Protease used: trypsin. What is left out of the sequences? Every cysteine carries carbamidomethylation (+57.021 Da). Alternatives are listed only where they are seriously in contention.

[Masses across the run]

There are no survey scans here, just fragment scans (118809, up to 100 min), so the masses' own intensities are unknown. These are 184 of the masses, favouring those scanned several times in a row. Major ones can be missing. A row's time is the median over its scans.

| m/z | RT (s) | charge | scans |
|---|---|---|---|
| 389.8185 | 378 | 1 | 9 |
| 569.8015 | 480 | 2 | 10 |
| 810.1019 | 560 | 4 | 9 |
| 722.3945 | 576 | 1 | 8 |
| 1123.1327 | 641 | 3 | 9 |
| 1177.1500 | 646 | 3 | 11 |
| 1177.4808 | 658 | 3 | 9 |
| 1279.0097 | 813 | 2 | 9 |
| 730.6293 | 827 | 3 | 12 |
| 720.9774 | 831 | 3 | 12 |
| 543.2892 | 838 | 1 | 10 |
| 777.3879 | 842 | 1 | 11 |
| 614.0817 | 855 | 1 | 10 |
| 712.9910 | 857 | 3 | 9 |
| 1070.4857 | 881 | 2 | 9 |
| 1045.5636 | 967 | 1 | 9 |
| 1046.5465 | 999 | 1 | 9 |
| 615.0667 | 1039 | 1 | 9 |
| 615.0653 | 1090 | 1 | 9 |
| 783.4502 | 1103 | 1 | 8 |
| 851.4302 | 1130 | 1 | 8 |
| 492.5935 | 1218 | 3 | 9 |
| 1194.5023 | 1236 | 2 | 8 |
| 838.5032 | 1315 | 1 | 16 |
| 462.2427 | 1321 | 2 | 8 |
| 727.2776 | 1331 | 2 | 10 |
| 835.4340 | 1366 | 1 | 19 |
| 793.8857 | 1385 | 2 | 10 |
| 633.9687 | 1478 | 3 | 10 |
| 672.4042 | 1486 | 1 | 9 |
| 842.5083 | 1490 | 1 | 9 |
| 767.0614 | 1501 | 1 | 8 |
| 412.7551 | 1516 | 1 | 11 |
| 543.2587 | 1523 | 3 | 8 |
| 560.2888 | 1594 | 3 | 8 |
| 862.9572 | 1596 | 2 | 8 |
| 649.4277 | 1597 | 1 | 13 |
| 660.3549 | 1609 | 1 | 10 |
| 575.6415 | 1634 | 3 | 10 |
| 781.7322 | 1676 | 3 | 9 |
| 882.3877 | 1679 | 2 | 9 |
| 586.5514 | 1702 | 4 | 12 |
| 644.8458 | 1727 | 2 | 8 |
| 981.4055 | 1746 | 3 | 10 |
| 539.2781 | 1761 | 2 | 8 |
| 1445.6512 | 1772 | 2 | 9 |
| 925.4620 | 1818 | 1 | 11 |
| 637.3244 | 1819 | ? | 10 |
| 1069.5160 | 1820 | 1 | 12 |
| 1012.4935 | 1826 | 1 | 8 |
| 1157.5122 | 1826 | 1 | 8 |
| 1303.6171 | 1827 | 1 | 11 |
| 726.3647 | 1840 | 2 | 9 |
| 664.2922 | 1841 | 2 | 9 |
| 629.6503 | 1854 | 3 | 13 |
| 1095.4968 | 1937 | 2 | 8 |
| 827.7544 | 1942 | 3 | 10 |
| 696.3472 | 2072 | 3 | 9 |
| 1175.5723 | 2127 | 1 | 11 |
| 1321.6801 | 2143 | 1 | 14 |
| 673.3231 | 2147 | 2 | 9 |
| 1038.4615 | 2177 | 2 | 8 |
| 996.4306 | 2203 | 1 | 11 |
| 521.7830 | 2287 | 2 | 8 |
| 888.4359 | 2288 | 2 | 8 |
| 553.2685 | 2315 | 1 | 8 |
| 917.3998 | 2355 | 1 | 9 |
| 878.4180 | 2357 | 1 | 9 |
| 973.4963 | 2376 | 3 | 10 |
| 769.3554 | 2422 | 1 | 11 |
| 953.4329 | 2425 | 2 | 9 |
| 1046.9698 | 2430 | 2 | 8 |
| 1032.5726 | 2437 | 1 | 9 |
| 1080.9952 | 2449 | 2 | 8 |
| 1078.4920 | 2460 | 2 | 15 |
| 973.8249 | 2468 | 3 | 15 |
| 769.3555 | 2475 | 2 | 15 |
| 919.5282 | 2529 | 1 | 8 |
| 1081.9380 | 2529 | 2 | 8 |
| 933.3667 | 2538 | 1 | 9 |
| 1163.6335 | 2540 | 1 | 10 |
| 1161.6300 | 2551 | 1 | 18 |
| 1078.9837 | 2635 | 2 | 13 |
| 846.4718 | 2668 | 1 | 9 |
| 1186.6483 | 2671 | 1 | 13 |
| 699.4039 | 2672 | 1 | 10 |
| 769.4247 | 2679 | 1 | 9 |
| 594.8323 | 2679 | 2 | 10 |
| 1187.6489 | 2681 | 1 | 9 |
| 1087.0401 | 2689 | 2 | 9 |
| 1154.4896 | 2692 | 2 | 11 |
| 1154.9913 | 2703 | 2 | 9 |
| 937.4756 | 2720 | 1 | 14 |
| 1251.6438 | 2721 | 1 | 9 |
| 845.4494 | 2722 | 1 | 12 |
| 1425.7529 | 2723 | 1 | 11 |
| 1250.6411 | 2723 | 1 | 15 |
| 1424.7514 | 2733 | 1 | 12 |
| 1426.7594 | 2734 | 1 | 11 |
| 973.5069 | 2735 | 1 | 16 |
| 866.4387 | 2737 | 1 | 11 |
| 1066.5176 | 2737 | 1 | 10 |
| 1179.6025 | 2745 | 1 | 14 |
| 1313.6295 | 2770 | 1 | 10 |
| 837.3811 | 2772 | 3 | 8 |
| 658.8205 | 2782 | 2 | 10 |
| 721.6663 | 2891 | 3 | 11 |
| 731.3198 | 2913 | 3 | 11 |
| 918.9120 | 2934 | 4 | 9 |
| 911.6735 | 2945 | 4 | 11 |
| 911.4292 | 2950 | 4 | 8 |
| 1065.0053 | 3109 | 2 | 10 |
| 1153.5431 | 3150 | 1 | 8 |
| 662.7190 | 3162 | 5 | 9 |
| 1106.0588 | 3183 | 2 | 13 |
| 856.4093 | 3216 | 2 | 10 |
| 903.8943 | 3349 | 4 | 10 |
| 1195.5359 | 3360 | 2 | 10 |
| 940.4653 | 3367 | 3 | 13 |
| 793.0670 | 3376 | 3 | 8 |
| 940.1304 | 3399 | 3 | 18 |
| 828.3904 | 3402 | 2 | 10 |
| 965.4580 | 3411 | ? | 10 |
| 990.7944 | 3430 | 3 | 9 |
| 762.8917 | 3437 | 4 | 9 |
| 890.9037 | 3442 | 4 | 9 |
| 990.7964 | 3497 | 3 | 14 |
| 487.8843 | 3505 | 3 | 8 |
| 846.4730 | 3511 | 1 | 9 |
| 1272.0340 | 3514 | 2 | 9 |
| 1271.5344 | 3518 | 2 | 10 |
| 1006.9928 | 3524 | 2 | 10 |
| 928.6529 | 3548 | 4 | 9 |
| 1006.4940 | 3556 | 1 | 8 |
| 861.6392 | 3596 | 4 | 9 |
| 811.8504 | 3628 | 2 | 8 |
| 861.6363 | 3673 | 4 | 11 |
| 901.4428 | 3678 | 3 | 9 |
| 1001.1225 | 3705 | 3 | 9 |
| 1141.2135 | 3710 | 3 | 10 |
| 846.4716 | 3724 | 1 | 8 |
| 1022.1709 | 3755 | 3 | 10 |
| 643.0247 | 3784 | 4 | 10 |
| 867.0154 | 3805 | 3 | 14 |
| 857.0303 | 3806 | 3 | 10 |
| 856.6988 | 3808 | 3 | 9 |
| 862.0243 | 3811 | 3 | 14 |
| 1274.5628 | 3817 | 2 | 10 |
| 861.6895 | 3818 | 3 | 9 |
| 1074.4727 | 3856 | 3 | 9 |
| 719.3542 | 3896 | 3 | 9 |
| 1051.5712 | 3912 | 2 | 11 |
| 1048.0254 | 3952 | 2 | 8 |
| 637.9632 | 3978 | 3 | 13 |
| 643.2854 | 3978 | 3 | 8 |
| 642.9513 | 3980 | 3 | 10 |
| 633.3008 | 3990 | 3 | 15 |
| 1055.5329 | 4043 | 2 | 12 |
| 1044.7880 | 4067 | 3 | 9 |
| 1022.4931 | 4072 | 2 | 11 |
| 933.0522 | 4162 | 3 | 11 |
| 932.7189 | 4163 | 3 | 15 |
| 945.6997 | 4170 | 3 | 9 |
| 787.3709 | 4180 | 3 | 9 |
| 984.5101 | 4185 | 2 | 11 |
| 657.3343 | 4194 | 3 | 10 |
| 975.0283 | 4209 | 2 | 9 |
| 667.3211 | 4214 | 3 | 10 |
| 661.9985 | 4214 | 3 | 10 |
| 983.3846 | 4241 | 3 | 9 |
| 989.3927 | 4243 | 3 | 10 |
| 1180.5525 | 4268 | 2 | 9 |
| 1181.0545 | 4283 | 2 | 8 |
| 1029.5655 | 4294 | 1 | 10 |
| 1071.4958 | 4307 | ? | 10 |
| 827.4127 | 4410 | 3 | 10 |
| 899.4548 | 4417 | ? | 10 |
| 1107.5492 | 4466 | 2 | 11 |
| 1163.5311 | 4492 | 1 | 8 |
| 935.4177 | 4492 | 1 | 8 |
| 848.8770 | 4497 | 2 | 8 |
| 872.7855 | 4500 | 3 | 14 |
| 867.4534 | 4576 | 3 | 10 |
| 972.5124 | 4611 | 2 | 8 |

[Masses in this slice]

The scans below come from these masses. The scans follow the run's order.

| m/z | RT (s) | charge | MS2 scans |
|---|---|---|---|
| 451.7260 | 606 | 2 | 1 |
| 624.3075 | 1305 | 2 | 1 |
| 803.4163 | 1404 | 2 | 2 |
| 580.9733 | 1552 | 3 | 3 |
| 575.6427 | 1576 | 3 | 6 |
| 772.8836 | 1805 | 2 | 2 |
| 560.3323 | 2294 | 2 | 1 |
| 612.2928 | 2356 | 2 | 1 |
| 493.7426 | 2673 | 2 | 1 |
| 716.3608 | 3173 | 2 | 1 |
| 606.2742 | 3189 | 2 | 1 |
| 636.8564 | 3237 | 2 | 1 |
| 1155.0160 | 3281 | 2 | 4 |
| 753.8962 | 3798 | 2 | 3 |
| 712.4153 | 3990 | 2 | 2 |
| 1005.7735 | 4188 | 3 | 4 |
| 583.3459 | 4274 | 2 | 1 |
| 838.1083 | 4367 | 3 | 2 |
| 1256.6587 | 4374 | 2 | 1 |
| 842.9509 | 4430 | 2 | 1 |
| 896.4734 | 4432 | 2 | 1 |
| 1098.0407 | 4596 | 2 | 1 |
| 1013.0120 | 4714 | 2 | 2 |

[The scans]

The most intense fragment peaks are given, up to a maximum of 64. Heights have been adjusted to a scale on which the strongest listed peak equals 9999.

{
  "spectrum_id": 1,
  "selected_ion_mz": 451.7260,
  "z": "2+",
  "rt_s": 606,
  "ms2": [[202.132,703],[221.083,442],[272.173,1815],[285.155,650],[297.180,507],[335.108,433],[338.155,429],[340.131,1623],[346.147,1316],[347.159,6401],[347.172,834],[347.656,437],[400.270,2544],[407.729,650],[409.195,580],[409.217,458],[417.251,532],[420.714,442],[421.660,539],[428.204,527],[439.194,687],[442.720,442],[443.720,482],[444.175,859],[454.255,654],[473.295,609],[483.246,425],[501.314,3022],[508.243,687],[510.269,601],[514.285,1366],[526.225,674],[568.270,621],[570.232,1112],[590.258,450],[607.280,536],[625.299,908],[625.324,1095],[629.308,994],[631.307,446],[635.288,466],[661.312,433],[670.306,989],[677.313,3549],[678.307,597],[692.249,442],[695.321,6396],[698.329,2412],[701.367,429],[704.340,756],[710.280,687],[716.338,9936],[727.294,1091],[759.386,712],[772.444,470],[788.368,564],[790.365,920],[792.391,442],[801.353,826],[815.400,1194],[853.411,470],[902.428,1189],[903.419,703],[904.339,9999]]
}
Leading candidate: SVSDHVMK - 99%
Marked peaks:
y4	514.285
y5	629.308
y6	716.338
y7	815.400
b5	526.225
b6	625.299
y6-H2O	698.329
b6-H2O	607.280
prec-H2O++	442.720
VSDH internal	439.194

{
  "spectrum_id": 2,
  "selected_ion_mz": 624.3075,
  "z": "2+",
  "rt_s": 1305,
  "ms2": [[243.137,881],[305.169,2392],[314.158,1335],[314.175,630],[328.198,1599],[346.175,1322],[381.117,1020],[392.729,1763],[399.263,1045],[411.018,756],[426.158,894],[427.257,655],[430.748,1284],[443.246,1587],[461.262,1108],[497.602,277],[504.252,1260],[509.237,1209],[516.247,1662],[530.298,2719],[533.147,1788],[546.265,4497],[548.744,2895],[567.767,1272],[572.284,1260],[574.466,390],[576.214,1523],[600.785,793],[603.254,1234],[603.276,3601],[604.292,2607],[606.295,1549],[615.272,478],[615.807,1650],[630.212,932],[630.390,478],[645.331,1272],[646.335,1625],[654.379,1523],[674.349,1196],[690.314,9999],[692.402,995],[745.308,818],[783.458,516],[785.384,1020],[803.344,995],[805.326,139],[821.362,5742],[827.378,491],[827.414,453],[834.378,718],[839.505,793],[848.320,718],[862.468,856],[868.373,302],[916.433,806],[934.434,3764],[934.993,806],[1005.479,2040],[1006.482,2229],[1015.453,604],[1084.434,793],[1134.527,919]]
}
Leading candidate: LEALMSGGGQER - 99%
Marked peaks:
y5	546.265
y7	690.314
y8	821.362
y9	934.434
y10	1005.479
y11	1134.527
y11++	567.767
b2	243.137
b3	314.175
b4	427.257
b6	645.331
y8-H2O	803.344
y9-H2O	916.433
a4	399.263
y10 isotope	1006.482

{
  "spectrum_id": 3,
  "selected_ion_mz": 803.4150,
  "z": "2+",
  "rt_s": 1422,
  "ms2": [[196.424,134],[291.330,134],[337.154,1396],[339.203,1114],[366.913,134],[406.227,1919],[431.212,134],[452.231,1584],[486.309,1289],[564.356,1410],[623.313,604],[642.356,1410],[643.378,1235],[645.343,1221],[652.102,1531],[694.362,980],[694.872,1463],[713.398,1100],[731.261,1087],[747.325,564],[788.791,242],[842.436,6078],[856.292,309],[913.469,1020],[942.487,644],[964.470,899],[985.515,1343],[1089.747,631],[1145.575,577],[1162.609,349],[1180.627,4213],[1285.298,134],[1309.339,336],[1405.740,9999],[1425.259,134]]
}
Leading candidate: AEPQPVAAEAPSSVPR - 90%
Marked peaks:
y6	642.356
y7	713.398
y8	842.436
y9	913.469
y12	1180.627
y14	1405.740
b10	964.470
y12-H2O	1162.609
y14-H2O++	694.362
PVAA internal	339.203

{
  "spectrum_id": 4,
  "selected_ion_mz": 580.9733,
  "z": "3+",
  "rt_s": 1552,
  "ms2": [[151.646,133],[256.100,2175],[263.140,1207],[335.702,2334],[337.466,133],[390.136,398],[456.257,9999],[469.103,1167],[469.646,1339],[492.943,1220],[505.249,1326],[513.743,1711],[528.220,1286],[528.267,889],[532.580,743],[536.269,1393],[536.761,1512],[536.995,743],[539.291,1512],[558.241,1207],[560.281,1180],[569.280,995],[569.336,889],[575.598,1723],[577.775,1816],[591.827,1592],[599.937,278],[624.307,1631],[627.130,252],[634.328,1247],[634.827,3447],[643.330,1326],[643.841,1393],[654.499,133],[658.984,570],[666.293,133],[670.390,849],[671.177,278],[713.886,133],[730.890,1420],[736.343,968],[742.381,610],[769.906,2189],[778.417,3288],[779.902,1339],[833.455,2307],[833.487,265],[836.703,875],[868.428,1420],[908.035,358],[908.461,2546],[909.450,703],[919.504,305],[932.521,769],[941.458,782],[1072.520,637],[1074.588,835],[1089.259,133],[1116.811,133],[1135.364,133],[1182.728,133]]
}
Leading candidate: GQP[Oxidation]REPQVYTLPPSR - 40% or GQPREP[Oxidation]QVYTLPPSR - 30%
Marked peaks (best match):
y4	456.257
y5	569.336
y6	670.390
y6++	335.702
y7	833.455
y8	932.521
y11++	643.841
y13++	778.417
b8	908.461
b9++	536.269
b11++	643.330
y13-NH3++	769.906
b11-H2O++	634.328
VY internal	263.140
P[Oxidation]REPQ internal	624.307

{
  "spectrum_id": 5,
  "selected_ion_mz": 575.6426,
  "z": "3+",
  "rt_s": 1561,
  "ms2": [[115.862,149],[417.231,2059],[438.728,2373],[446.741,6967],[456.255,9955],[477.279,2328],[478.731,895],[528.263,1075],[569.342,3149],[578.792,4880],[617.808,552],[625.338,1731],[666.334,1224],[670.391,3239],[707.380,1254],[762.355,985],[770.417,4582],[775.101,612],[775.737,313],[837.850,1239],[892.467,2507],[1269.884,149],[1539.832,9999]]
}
Leading candidate: GQPREPQVYTLPPSR - 90%
Marked peaks:
y4	456.255
y5	569.342
y6	670.391
y7++	417.231
y13	1539.832
y13++	770.417
b8	892.467
b8++	446.741
b9++	528.263
b10++	578.792

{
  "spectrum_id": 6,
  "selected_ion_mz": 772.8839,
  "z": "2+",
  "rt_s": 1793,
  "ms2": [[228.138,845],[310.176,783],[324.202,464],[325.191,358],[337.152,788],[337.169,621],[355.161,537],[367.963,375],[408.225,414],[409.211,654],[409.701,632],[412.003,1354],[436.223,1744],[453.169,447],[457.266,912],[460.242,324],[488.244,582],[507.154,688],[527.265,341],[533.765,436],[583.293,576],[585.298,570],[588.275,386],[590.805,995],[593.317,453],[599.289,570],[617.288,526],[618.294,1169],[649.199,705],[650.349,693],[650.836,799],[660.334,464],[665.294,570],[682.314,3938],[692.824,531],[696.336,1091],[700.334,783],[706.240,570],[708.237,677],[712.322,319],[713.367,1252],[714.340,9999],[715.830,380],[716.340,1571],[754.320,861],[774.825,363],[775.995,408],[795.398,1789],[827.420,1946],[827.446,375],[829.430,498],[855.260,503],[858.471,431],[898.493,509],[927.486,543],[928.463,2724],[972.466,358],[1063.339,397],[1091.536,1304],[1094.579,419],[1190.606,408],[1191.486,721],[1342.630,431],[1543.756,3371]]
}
Leading candidate: EPQVYTLPPSREE - 99%
Marked peaks:
y6	714.340
y7	827.420
y9	1091.536
y10	1190.606
b3	355.161
b5	617.288
b8	928.463
y6-H2O	696.336
y11-H2O++	650.836
b3-H2O	337.152
b4-H2O	436.223
b5-H2O	599.289
b6-H2O	700.334

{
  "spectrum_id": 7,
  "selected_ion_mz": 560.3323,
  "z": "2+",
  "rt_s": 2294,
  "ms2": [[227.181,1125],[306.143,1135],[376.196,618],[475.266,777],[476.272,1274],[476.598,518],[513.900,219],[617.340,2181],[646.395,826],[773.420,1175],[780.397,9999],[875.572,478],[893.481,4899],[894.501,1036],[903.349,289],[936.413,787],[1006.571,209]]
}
Leading candidate: LLLYTLNGGR - 90%
Marked peaks:
y6	617.340
y7	780.397
y8	893.481
y9	1006.571

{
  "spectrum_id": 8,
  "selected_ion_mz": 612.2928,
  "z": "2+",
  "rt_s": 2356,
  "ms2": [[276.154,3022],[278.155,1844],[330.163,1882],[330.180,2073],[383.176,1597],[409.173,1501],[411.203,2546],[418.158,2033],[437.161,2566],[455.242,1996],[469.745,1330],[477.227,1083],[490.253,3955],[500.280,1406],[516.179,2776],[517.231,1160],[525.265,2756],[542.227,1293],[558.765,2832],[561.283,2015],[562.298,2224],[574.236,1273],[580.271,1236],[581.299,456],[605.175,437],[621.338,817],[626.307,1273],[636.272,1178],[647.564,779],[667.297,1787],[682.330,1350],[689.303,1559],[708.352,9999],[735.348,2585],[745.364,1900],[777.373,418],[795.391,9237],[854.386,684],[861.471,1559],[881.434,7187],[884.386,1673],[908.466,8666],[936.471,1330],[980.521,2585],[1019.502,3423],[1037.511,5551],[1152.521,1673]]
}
Leading candidate: ADELSFADVEK - 99%
Marked peaks:
y2	276.154
y4	490.253
y5	561.283
y6	708.352
y7	795.391
y8	908.466
y9	1037.511
y10	1152.521
y7-H2O	777.373
y9-H2O	1019.502
ELS internal	330.163

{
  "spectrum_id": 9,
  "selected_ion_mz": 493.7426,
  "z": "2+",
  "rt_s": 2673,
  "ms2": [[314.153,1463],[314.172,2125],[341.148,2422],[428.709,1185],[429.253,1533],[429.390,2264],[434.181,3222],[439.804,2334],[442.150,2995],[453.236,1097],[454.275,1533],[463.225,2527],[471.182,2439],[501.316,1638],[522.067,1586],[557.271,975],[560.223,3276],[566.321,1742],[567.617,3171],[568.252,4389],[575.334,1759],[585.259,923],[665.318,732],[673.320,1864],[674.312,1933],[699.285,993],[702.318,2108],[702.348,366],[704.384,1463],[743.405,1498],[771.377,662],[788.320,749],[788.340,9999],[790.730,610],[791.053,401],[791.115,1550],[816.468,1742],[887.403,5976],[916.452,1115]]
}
Leading candidate: VVDQDPEGK - 90%
Marked peaks:
y6	673.320
y7	788.340
y8	887.403
b3	314.172
QDP internal	341.148

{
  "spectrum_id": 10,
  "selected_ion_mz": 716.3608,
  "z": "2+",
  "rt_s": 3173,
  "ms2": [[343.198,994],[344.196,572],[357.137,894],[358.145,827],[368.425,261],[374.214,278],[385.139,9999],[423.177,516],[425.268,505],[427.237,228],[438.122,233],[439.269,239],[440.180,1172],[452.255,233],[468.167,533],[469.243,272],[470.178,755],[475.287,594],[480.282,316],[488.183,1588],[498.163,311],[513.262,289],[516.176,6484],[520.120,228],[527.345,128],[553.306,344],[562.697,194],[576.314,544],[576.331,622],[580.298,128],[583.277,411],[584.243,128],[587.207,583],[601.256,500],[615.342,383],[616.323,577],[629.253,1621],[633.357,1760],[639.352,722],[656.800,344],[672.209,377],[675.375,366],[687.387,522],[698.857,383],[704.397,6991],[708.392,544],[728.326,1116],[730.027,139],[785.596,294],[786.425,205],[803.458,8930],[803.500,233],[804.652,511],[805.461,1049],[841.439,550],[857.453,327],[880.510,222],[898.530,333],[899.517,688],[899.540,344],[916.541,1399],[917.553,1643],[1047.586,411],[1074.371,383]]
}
Leading candidate: [Gln->pyro-Glu]-QSDAMIVAGTLTNK - 99%
Marked peaks:
y4	475.287
y5	576.331
y6	633.357
y7	704.397
y8	803.458
y9	916.541
y10	1047.586
b4	385.139
b5	516.176
b6	629.253
b7	728.326
y3-H2O	344.196
y6-H2O	615.342
y6-NH3	616.323
y8-NH3	786.425
y9-H2O	898.530
y9-NH3	899.517
b5-H2O	498.163
a4	357.137
a5	488.183
AGTL internal	343.198
y9-H2O isotope	899.540

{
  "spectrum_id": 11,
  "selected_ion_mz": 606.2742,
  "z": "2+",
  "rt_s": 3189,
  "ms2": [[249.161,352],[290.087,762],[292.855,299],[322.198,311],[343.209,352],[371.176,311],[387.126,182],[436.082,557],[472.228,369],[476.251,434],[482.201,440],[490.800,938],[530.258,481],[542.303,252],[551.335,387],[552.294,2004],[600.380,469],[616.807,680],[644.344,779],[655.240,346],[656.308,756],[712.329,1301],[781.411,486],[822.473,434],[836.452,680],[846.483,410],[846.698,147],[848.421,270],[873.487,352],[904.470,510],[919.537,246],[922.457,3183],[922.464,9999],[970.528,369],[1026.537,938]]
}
Leading candidate: ECPICVMFR - 98%
Marked peaks:
y4	552.294
y5	712.329
y7	922.464
b3	387.126
b4-H2O	482.201
CPI internal	371.176

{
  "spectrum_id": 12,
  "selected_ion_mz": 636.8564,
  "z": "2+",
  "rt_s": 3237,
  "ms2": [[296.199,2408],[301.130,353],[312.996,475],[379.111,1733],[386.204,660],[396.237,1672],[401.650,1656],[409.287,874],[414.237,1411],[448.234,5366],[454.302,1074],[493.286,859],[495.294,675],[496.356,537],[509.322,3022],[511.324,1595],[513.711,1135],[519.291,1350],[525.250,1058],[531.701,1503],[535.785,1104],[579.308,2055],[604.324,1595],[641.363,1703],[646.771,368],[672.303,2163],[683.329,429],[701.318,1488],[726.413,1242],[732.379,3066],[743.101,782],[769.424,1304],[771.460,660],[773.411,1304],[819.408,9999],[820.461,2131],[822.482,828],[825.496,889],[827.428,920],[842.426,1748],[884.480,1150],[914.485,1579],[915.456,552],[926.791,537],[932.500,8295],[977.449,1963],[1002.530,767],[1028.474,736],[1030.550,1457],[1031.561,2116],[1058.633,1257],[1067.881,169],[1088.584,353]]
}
Leading candidate: ALGVLSQGVWSR - 99%
Marked peaks:
y3	448.234
y5	604.324
y6	732.379
y7	819.408
y8	932.500
y9	1031.561
y10	1088.584
b5	454.302
b8	726.413
b9	825.496
y8-H2O	914.485
y8-NH3	915.456
y10-H2O++	535.785
LSQG internal	386.204

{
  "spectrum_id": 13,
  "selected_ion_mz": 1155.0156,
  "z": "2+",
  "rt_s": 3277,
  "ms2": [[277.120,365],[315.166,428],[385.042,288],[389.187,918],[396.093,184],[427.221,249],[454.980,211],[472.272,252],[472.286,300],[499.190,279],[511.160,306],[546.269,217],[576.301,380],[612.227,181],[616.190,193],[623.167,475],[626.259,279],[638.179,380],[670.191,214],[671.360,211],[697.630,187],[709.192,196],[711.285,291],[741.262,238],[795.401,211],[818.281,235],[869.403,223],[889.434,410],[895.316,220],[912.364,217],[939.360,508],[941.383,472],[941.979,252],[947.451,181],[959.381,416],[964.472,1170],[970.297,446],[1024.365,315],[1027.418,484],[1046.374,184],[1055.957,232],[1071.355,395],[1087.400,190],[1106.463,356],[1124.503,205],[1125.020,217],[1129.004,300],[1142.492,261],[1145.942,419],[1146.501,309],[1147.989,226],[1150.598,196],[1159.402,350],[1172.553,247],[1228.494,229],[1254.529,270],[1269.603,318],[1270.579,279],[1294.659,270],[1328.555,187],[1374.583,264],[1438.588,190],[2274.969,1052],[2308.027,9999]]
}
Leading candidate: not identified

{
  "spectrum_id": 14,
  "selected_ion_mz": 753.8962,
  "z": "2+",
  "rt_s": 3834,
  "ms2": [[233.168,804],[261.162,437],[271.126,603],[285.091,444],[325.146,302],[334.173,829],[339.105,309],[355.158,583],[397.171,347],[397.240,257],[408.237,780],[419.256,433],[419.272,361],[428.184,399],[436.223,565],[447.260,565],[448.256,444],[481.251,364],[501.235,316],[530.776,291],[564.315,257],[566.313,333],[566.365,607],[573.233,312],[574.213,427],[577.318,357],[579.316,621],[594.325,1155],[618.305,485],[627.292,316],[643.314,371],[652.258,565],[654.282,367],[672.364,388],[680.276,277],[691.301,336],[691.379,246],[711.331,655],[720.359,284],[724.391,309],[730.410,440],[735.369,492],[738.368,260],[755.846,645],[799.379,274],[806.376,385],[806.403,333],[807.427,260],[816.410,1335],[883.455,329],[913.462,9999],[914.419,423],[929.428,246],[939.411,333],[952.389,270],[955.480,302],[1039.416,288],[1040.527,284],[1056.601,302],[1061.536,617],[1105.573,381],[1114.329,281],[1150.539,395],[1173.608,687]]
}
Leading candidate: SVFIFPPSDEQLK - 65%
Marked peaks:
y7	816.410
y8	913.462
y9++	530.776
y10	1173.608
b3	334.173
b4	447.260
b5	594.325
b6	691.379
y7-NH3	799.379
PPSD internal	397.171

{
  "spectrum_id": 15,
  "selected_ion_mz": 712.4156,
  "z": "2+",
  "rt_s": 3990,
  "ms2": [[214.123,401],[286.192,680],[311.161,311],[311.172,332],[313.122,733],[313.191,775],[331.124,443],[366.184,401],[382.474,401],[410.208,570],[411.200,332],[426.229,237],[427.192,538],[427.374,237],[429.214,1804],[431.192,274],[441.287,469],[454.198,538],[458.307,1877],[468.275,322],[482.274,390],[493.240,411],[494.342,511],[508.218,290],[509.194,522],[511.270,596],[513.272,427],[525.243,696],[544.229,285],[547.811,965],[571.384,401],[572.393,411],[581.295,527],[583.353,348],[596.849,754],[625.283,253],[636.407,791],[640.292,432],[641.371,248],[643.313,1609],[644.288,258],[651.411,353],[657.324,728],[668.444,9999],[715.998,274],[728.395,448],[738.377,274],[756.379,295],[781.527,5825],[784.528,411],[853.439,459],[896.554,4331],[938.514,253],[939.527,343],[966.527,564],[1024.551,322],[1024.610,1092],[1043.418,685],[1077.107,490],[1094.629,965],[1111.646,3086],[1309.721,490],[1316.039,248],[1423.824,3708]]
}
Leading candidate: VGGVSQDLPIGLLR - 99%
Marked peaks:
y4	458.307
y5	571.384
y6	668.444
y7	781.527
y8	896.554
y9	1024.610
y10	1111.646
b4	313.191
b8	756.379
b9	853.439
b10	966.527
y4-NH3	441.287
y6-NH3	651.411
y10-NH3	1094.629
y10-NH3++	547.811
y11-H2O++	596.849
b8-H2O	738.377
a8	728.395
prec	1423.824
SQD internal	331.124

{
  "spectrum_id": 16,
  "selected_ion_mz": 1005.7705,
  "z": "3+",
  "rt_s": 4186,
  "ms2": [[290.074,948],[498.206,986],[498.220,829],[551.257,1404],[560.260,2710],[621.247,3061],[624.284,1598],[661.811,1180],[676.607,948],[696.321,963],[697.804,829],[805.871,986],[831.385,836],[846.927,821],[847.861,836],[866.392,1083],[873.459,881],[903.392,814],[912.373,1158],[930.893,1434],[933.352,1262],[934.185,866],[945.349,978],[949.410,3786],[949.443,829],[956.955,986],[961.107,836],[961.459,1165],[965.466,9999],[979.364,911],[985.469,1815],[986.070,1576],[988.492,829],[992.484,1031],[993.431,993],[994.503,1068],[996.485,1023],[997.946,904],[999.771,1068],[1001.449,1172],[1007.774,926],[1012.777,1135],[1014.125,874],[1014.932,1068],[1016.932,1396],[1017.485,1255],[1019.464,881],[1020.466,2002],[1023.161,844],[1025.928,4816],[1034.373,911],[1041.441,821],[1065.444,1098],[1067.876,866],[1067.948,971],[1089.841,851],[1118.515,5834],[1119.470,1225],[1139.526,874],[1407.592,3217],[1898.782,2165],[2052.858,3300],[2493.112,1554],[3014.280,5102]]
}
Leading candidate: DVWWHAAVPMQSAECEPTWLDSEDR - 90%
Marked peaks:
y5	621.247
y9	1118.515
y10++	624.284
y11	1407.592
y14++	847.861
y17++	1025.928
b7	866.392
b8	965.466
b16++	949.410
b17++	997.946
y7-NH3	903.392
y9-NH3++	551.257
y17-H2O++	1016.932
b12-NH3++	696.321
b21-NH3	2493.112
prec-H2O+++	999.771

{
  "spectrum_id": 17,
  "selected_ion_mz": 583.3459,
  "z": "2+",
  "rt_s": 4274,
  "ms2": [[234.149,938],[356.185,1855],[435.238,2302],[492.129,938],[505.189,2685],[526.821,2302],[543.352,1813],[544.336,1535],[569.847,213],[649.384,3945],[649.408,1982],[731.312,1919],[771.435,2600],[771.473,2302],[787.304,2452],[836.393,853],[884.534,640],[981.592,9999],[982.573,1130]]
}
Leading candidate: [Acetyl]-AAPLLDPLVSK - 99%
Marked peaks:
y2	234.149
y5	543.352
y7	771.473
y8	884.534
y9	981.592
y10++	526.821

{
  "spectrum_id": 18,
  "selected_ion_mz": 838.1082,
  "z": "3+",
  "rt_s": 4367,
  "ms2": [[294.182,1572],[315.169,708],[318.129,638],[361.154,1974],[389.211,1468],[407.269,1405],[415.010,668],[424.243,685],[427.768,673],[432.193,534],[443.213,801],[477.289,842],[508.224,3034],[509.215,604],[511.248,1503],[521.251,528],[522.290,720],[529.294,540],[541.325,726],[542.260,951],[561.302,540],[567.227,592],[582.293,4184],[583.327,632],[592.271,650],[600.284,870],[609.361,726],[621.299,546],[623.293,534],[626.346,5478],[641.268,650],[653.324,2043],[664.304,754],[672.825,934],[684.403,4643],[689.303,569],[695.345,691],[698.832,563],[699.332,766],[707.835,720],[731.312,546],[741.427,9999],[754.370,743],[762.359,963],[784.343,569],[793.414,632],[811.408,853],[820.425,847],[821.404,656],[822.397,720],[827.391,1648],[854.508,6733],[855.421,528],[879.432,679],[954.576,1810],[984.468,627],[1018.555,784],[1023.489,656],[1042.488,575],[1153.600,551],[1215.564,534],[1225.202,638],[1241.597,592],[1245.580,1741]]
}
Leading candidate: AAEPAAAATTDAGFVSQVIGPVVDVR - 99%
Marked peaks:
y3	389.211
y5++	294.182
y6	684.403
y7	741.427
y8	854.508
y9++	477.289
y10++	541.325
b6	511.248
b7	582.293
b8	653.324
b9	754.370
b10	855.421
b14	1245.580
b12-H2O	1023.489
TTD internal	318.129

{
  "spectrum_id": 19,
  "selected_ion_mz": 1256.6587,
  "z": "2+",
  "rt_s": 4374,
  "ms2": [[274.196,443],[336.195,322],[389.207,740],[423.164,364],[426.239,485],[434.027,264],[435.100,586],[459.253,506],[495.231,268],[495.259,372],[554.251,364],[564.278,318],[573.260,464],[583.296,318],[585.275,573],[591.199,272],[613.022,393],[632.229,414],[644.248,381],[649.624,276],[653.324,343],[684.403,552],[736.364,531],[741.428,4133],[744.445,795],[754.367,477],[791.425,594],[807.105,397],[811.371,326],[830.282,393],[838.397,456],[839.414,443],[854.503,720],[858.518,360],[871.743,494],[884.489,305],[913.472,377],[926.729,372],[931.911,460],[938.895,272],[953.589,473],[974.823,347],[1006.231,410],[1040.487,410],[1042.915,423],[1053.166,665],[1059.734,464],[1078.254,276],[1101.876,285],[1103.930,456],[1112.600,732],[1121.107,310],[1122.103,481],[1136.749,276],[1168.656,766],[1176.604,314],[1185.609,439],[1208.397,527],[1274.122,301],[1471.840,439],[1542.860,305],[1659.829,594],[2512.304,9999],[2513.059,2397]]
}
Same neutral mass as scan 18, in a different charge state and at about the same time. The peaks in common include scan 18's b8, b9, y3, y6, y7 and y8.
Leading candidate: AAEPAAAATTDAGFVSQVIGPVVDVR - 90%
Marked peaks:
y3	389.207
y6	684.403
y7	741.428
y8	854.503
y9	953.589
y11	1168.656
y14	1471.840
y15	1542.860
y23++	1121.107
y24++	1185.609
b8	653.324
b9	754.367
y23-NH3++	1112.600
y24-H2O++	1176.604
b7-H2O	564.278
b9-H2O	736.364
prec	2512.304

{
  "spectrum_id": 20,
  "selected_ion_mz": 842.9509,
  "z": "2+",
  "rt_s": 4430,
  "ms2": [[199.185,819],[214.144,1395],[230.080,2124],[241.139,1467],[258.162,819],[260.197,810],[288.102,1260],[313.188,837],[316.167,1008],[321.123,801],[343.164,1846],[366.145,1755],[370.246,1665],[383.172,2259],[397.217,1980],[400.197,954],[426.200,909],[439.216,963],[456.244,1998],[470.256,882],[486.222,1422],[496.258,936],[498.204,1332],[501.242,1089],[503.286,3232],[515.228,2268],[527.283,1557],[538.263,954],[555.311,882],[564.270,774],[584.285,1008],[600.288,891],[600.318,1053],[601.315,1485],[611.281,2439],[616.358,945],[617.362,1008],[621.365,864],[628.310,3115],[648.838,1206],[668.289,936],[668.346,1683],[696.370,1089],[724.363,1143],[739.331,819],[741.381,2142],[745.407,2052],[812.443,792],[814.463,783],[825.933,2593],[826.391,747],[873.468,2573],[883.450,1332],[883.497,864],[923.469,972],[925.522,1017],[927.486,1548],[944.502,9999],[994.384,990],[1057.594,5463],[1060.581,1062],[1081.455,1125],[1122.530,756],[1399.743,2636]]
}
Leading candidate: WVNDLLAQELDQLK - 99%
Marked peaks:
y2	260.197
y4	503.286
y5	616.358
y6	745.407
y7	873.468
y8	944.502
y9	1057.594
y12	1399.743
b3	400.197
b4	515.228
b5	628.310
b6	741.381
b7	812.443
y3-H2O	370.246
y8-NH3	927.486
b3-NH3	383.172
b4-NH3	498.204
b5-NH3	611.281
b6-NH3	724.363
b8-NH3	923.469
a2	258.162
a5	600.318
LAQ internal	313.188
NDL internal	343.164
NDLL internal	456.244
QELD internal	486.222

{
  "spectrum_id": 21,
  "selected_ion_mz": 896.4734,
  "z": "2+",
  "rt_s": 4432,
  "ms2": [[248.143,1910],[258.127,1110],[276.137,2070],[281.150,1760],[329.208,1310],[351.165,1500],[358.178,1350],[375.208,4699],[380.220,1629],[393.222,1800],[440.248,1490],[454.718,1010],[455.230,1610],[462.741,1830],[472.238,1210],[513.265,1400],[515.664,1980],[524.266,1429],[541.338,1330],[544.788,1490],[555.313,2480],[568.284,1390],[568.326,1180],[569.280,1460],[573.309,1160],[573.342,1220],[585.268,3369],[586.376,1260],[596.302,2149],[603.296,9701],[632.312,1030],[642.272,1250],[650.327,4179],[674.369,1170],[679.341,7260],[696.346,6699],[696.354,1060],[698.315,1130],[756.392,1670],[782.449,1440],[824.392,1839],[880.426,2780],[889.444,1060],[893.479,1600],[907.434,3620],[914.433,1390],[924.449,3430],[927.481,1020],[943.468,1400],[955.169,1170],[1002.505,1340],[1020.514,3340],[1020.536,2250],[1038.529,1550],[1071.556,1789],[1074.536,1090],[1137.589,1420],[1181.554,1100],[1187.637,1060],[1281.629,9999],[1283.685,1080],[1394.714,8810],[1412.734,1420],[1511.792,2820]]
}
Leading candidate: QFVPMPIEQQTIVVY - 65%
Marked peaks:
y2	281.150
y3	380.220
b2	276.137
b3	375.208
b5	603.296
b12	1412.734
b13	1511.792
b2-H2O	258.127
b3-NH3	358.178
b4-NH3	455.230
b8-H2O	924.449
b10-NH3	1181.554
b11-H2O	1281.629
b12-H2O	1394.714
a2	248.143
PMPIE internal	568.284
PMPIEQ internal	696.346

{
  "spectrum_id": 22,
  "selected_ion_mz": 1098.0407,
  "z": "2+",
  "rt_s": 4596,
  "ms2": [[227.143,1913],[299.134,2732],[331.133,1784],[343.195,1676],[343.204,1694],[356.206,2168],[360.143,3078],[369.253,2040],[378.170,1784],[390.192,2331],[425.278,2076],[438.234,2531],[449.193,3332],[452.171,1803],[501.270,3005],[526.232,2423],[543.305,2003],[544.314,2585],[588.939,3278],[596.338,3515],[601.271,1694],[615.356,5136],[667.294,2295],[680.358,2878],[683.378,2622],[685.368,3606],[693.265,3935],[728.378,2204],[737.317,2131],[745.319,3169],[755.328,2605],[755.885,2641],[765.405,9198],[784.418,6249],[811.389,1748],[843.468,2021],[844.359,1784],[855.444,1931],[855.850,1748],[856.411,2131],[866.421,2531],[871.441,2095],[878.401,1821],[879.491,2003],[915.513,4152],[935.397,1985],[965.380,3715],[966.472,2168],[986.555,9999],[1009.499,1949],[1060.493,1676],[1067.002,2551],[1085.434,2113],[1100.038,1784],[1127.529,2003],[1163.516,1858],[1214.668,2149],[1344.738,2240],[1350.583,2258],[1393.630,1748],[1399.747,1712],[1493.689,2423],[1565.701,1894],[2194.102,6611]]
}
Leading candidate: ASGATILSTLANLEGEETFEAA - 85%
Marked peaks:
y6	667.294
y13	1393.630
b6	501.270
b10	915.513
b11	986.555
b15	1399.747
b7-H2O	596.338
b8-H2O	683.378
b9-H2O	784.418
EET internal	360.143

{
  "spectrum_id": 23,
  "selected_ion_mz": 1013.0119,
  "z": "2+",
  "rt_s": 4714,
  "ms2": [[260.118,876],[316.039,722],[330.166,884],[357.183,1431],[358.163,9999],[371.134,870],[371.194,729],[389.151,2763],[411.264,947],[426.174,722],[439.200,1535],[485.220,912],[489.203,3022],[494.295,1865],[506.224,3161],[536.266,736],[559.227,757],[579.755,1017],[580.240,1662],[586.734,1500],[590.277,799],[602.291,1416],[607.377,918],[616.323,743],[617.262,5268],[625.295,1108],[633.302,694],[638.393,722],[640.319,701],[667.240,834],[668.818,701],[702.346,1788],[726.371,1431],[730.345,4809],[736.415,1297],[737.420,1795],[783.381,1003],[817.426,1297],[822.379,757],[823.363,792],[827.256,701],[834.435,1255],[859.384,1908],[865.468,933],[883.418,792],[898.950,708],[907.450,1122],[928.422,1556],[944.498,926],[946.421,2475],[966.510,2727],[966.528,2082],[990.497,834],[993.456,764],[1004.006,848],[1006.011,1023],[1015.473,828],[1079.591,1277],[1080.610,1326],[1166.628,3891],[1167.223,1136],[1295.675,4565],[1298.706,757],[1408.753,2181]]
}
Leading candidate: DLEMQIESLTEELAYLK - 99%
Marked peaks:
y4	494.295
y5	607.377
y6	736.415
y7	865.468
y8	966.510
y9	1079.591
y10	1166.628
y11	1295.675
y12	1408.753
y14++	834.435
y15++	898.950
b3	358.163
b4	489.203
b5	617.262
b6	730.345
b7	859.384
b8	946.421
b8-H2O	928.422
a3	330.166
a6	702.346
prec-H2O++	1004.006
QIE internal	371.194
EMQ internal	389.151

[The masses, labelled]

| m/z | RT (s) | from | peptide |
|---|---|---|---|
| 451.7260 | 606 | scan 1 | SVSDHVMK |
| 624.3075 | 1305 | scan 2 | LEALMSGGGQER |
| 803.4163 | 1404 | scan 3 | AEPQPVAAEAPSSVPR |
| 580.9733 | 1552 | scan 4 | GQP[Oxidation]REPQVYTLPPSR (only a guess) |
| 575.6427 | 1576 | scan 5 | GQPREPQVYTLPPSR |
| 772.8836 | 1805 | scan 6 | EPQVYTLPPSREE |
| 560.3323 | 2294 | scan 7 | LLLYTLNGGR |
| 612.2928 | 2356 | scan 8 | ADELSFADVEK |
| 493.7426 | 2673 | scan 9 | VVDQDPEGK |
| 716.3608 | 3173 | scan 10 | [Gln->pyro-Glu]-QSDAMIVAGTLTNK |
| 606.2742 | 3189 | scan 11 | ECPICVMFR |
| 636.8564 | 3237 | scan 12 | ALGVLSQGVWSR |
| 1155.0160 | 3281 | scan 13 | not assigned |
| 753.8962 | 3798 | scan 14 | SVFIFPPSDEQLK (uncertain) |
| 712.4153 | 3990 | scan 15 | VGGVSQDLPIGLLR |
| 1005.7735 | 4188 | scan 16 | DVWWHAAVPMQSAECEPTWLDSEDR |
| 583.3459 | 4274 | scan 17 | [Acetyl]-AAPLLDPLVSK |
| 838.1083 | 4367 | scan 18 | AAEPAAAATTDAGFVSQVIGPVVDVR |
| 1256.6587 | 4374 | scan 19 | AAEPAAAATTDAGFVSQVIGPVVDVR |
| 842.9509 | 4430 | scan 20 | WVNDLLAQELDQLK |
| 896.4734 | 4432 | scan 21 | QFVPMPIEQQTIVVY (uncertain) |
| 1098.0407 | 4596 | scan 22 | ASGATILSTLANLEGEETFEAA |
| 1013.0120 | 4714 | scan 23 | DLEMQIESLTEELAYLK |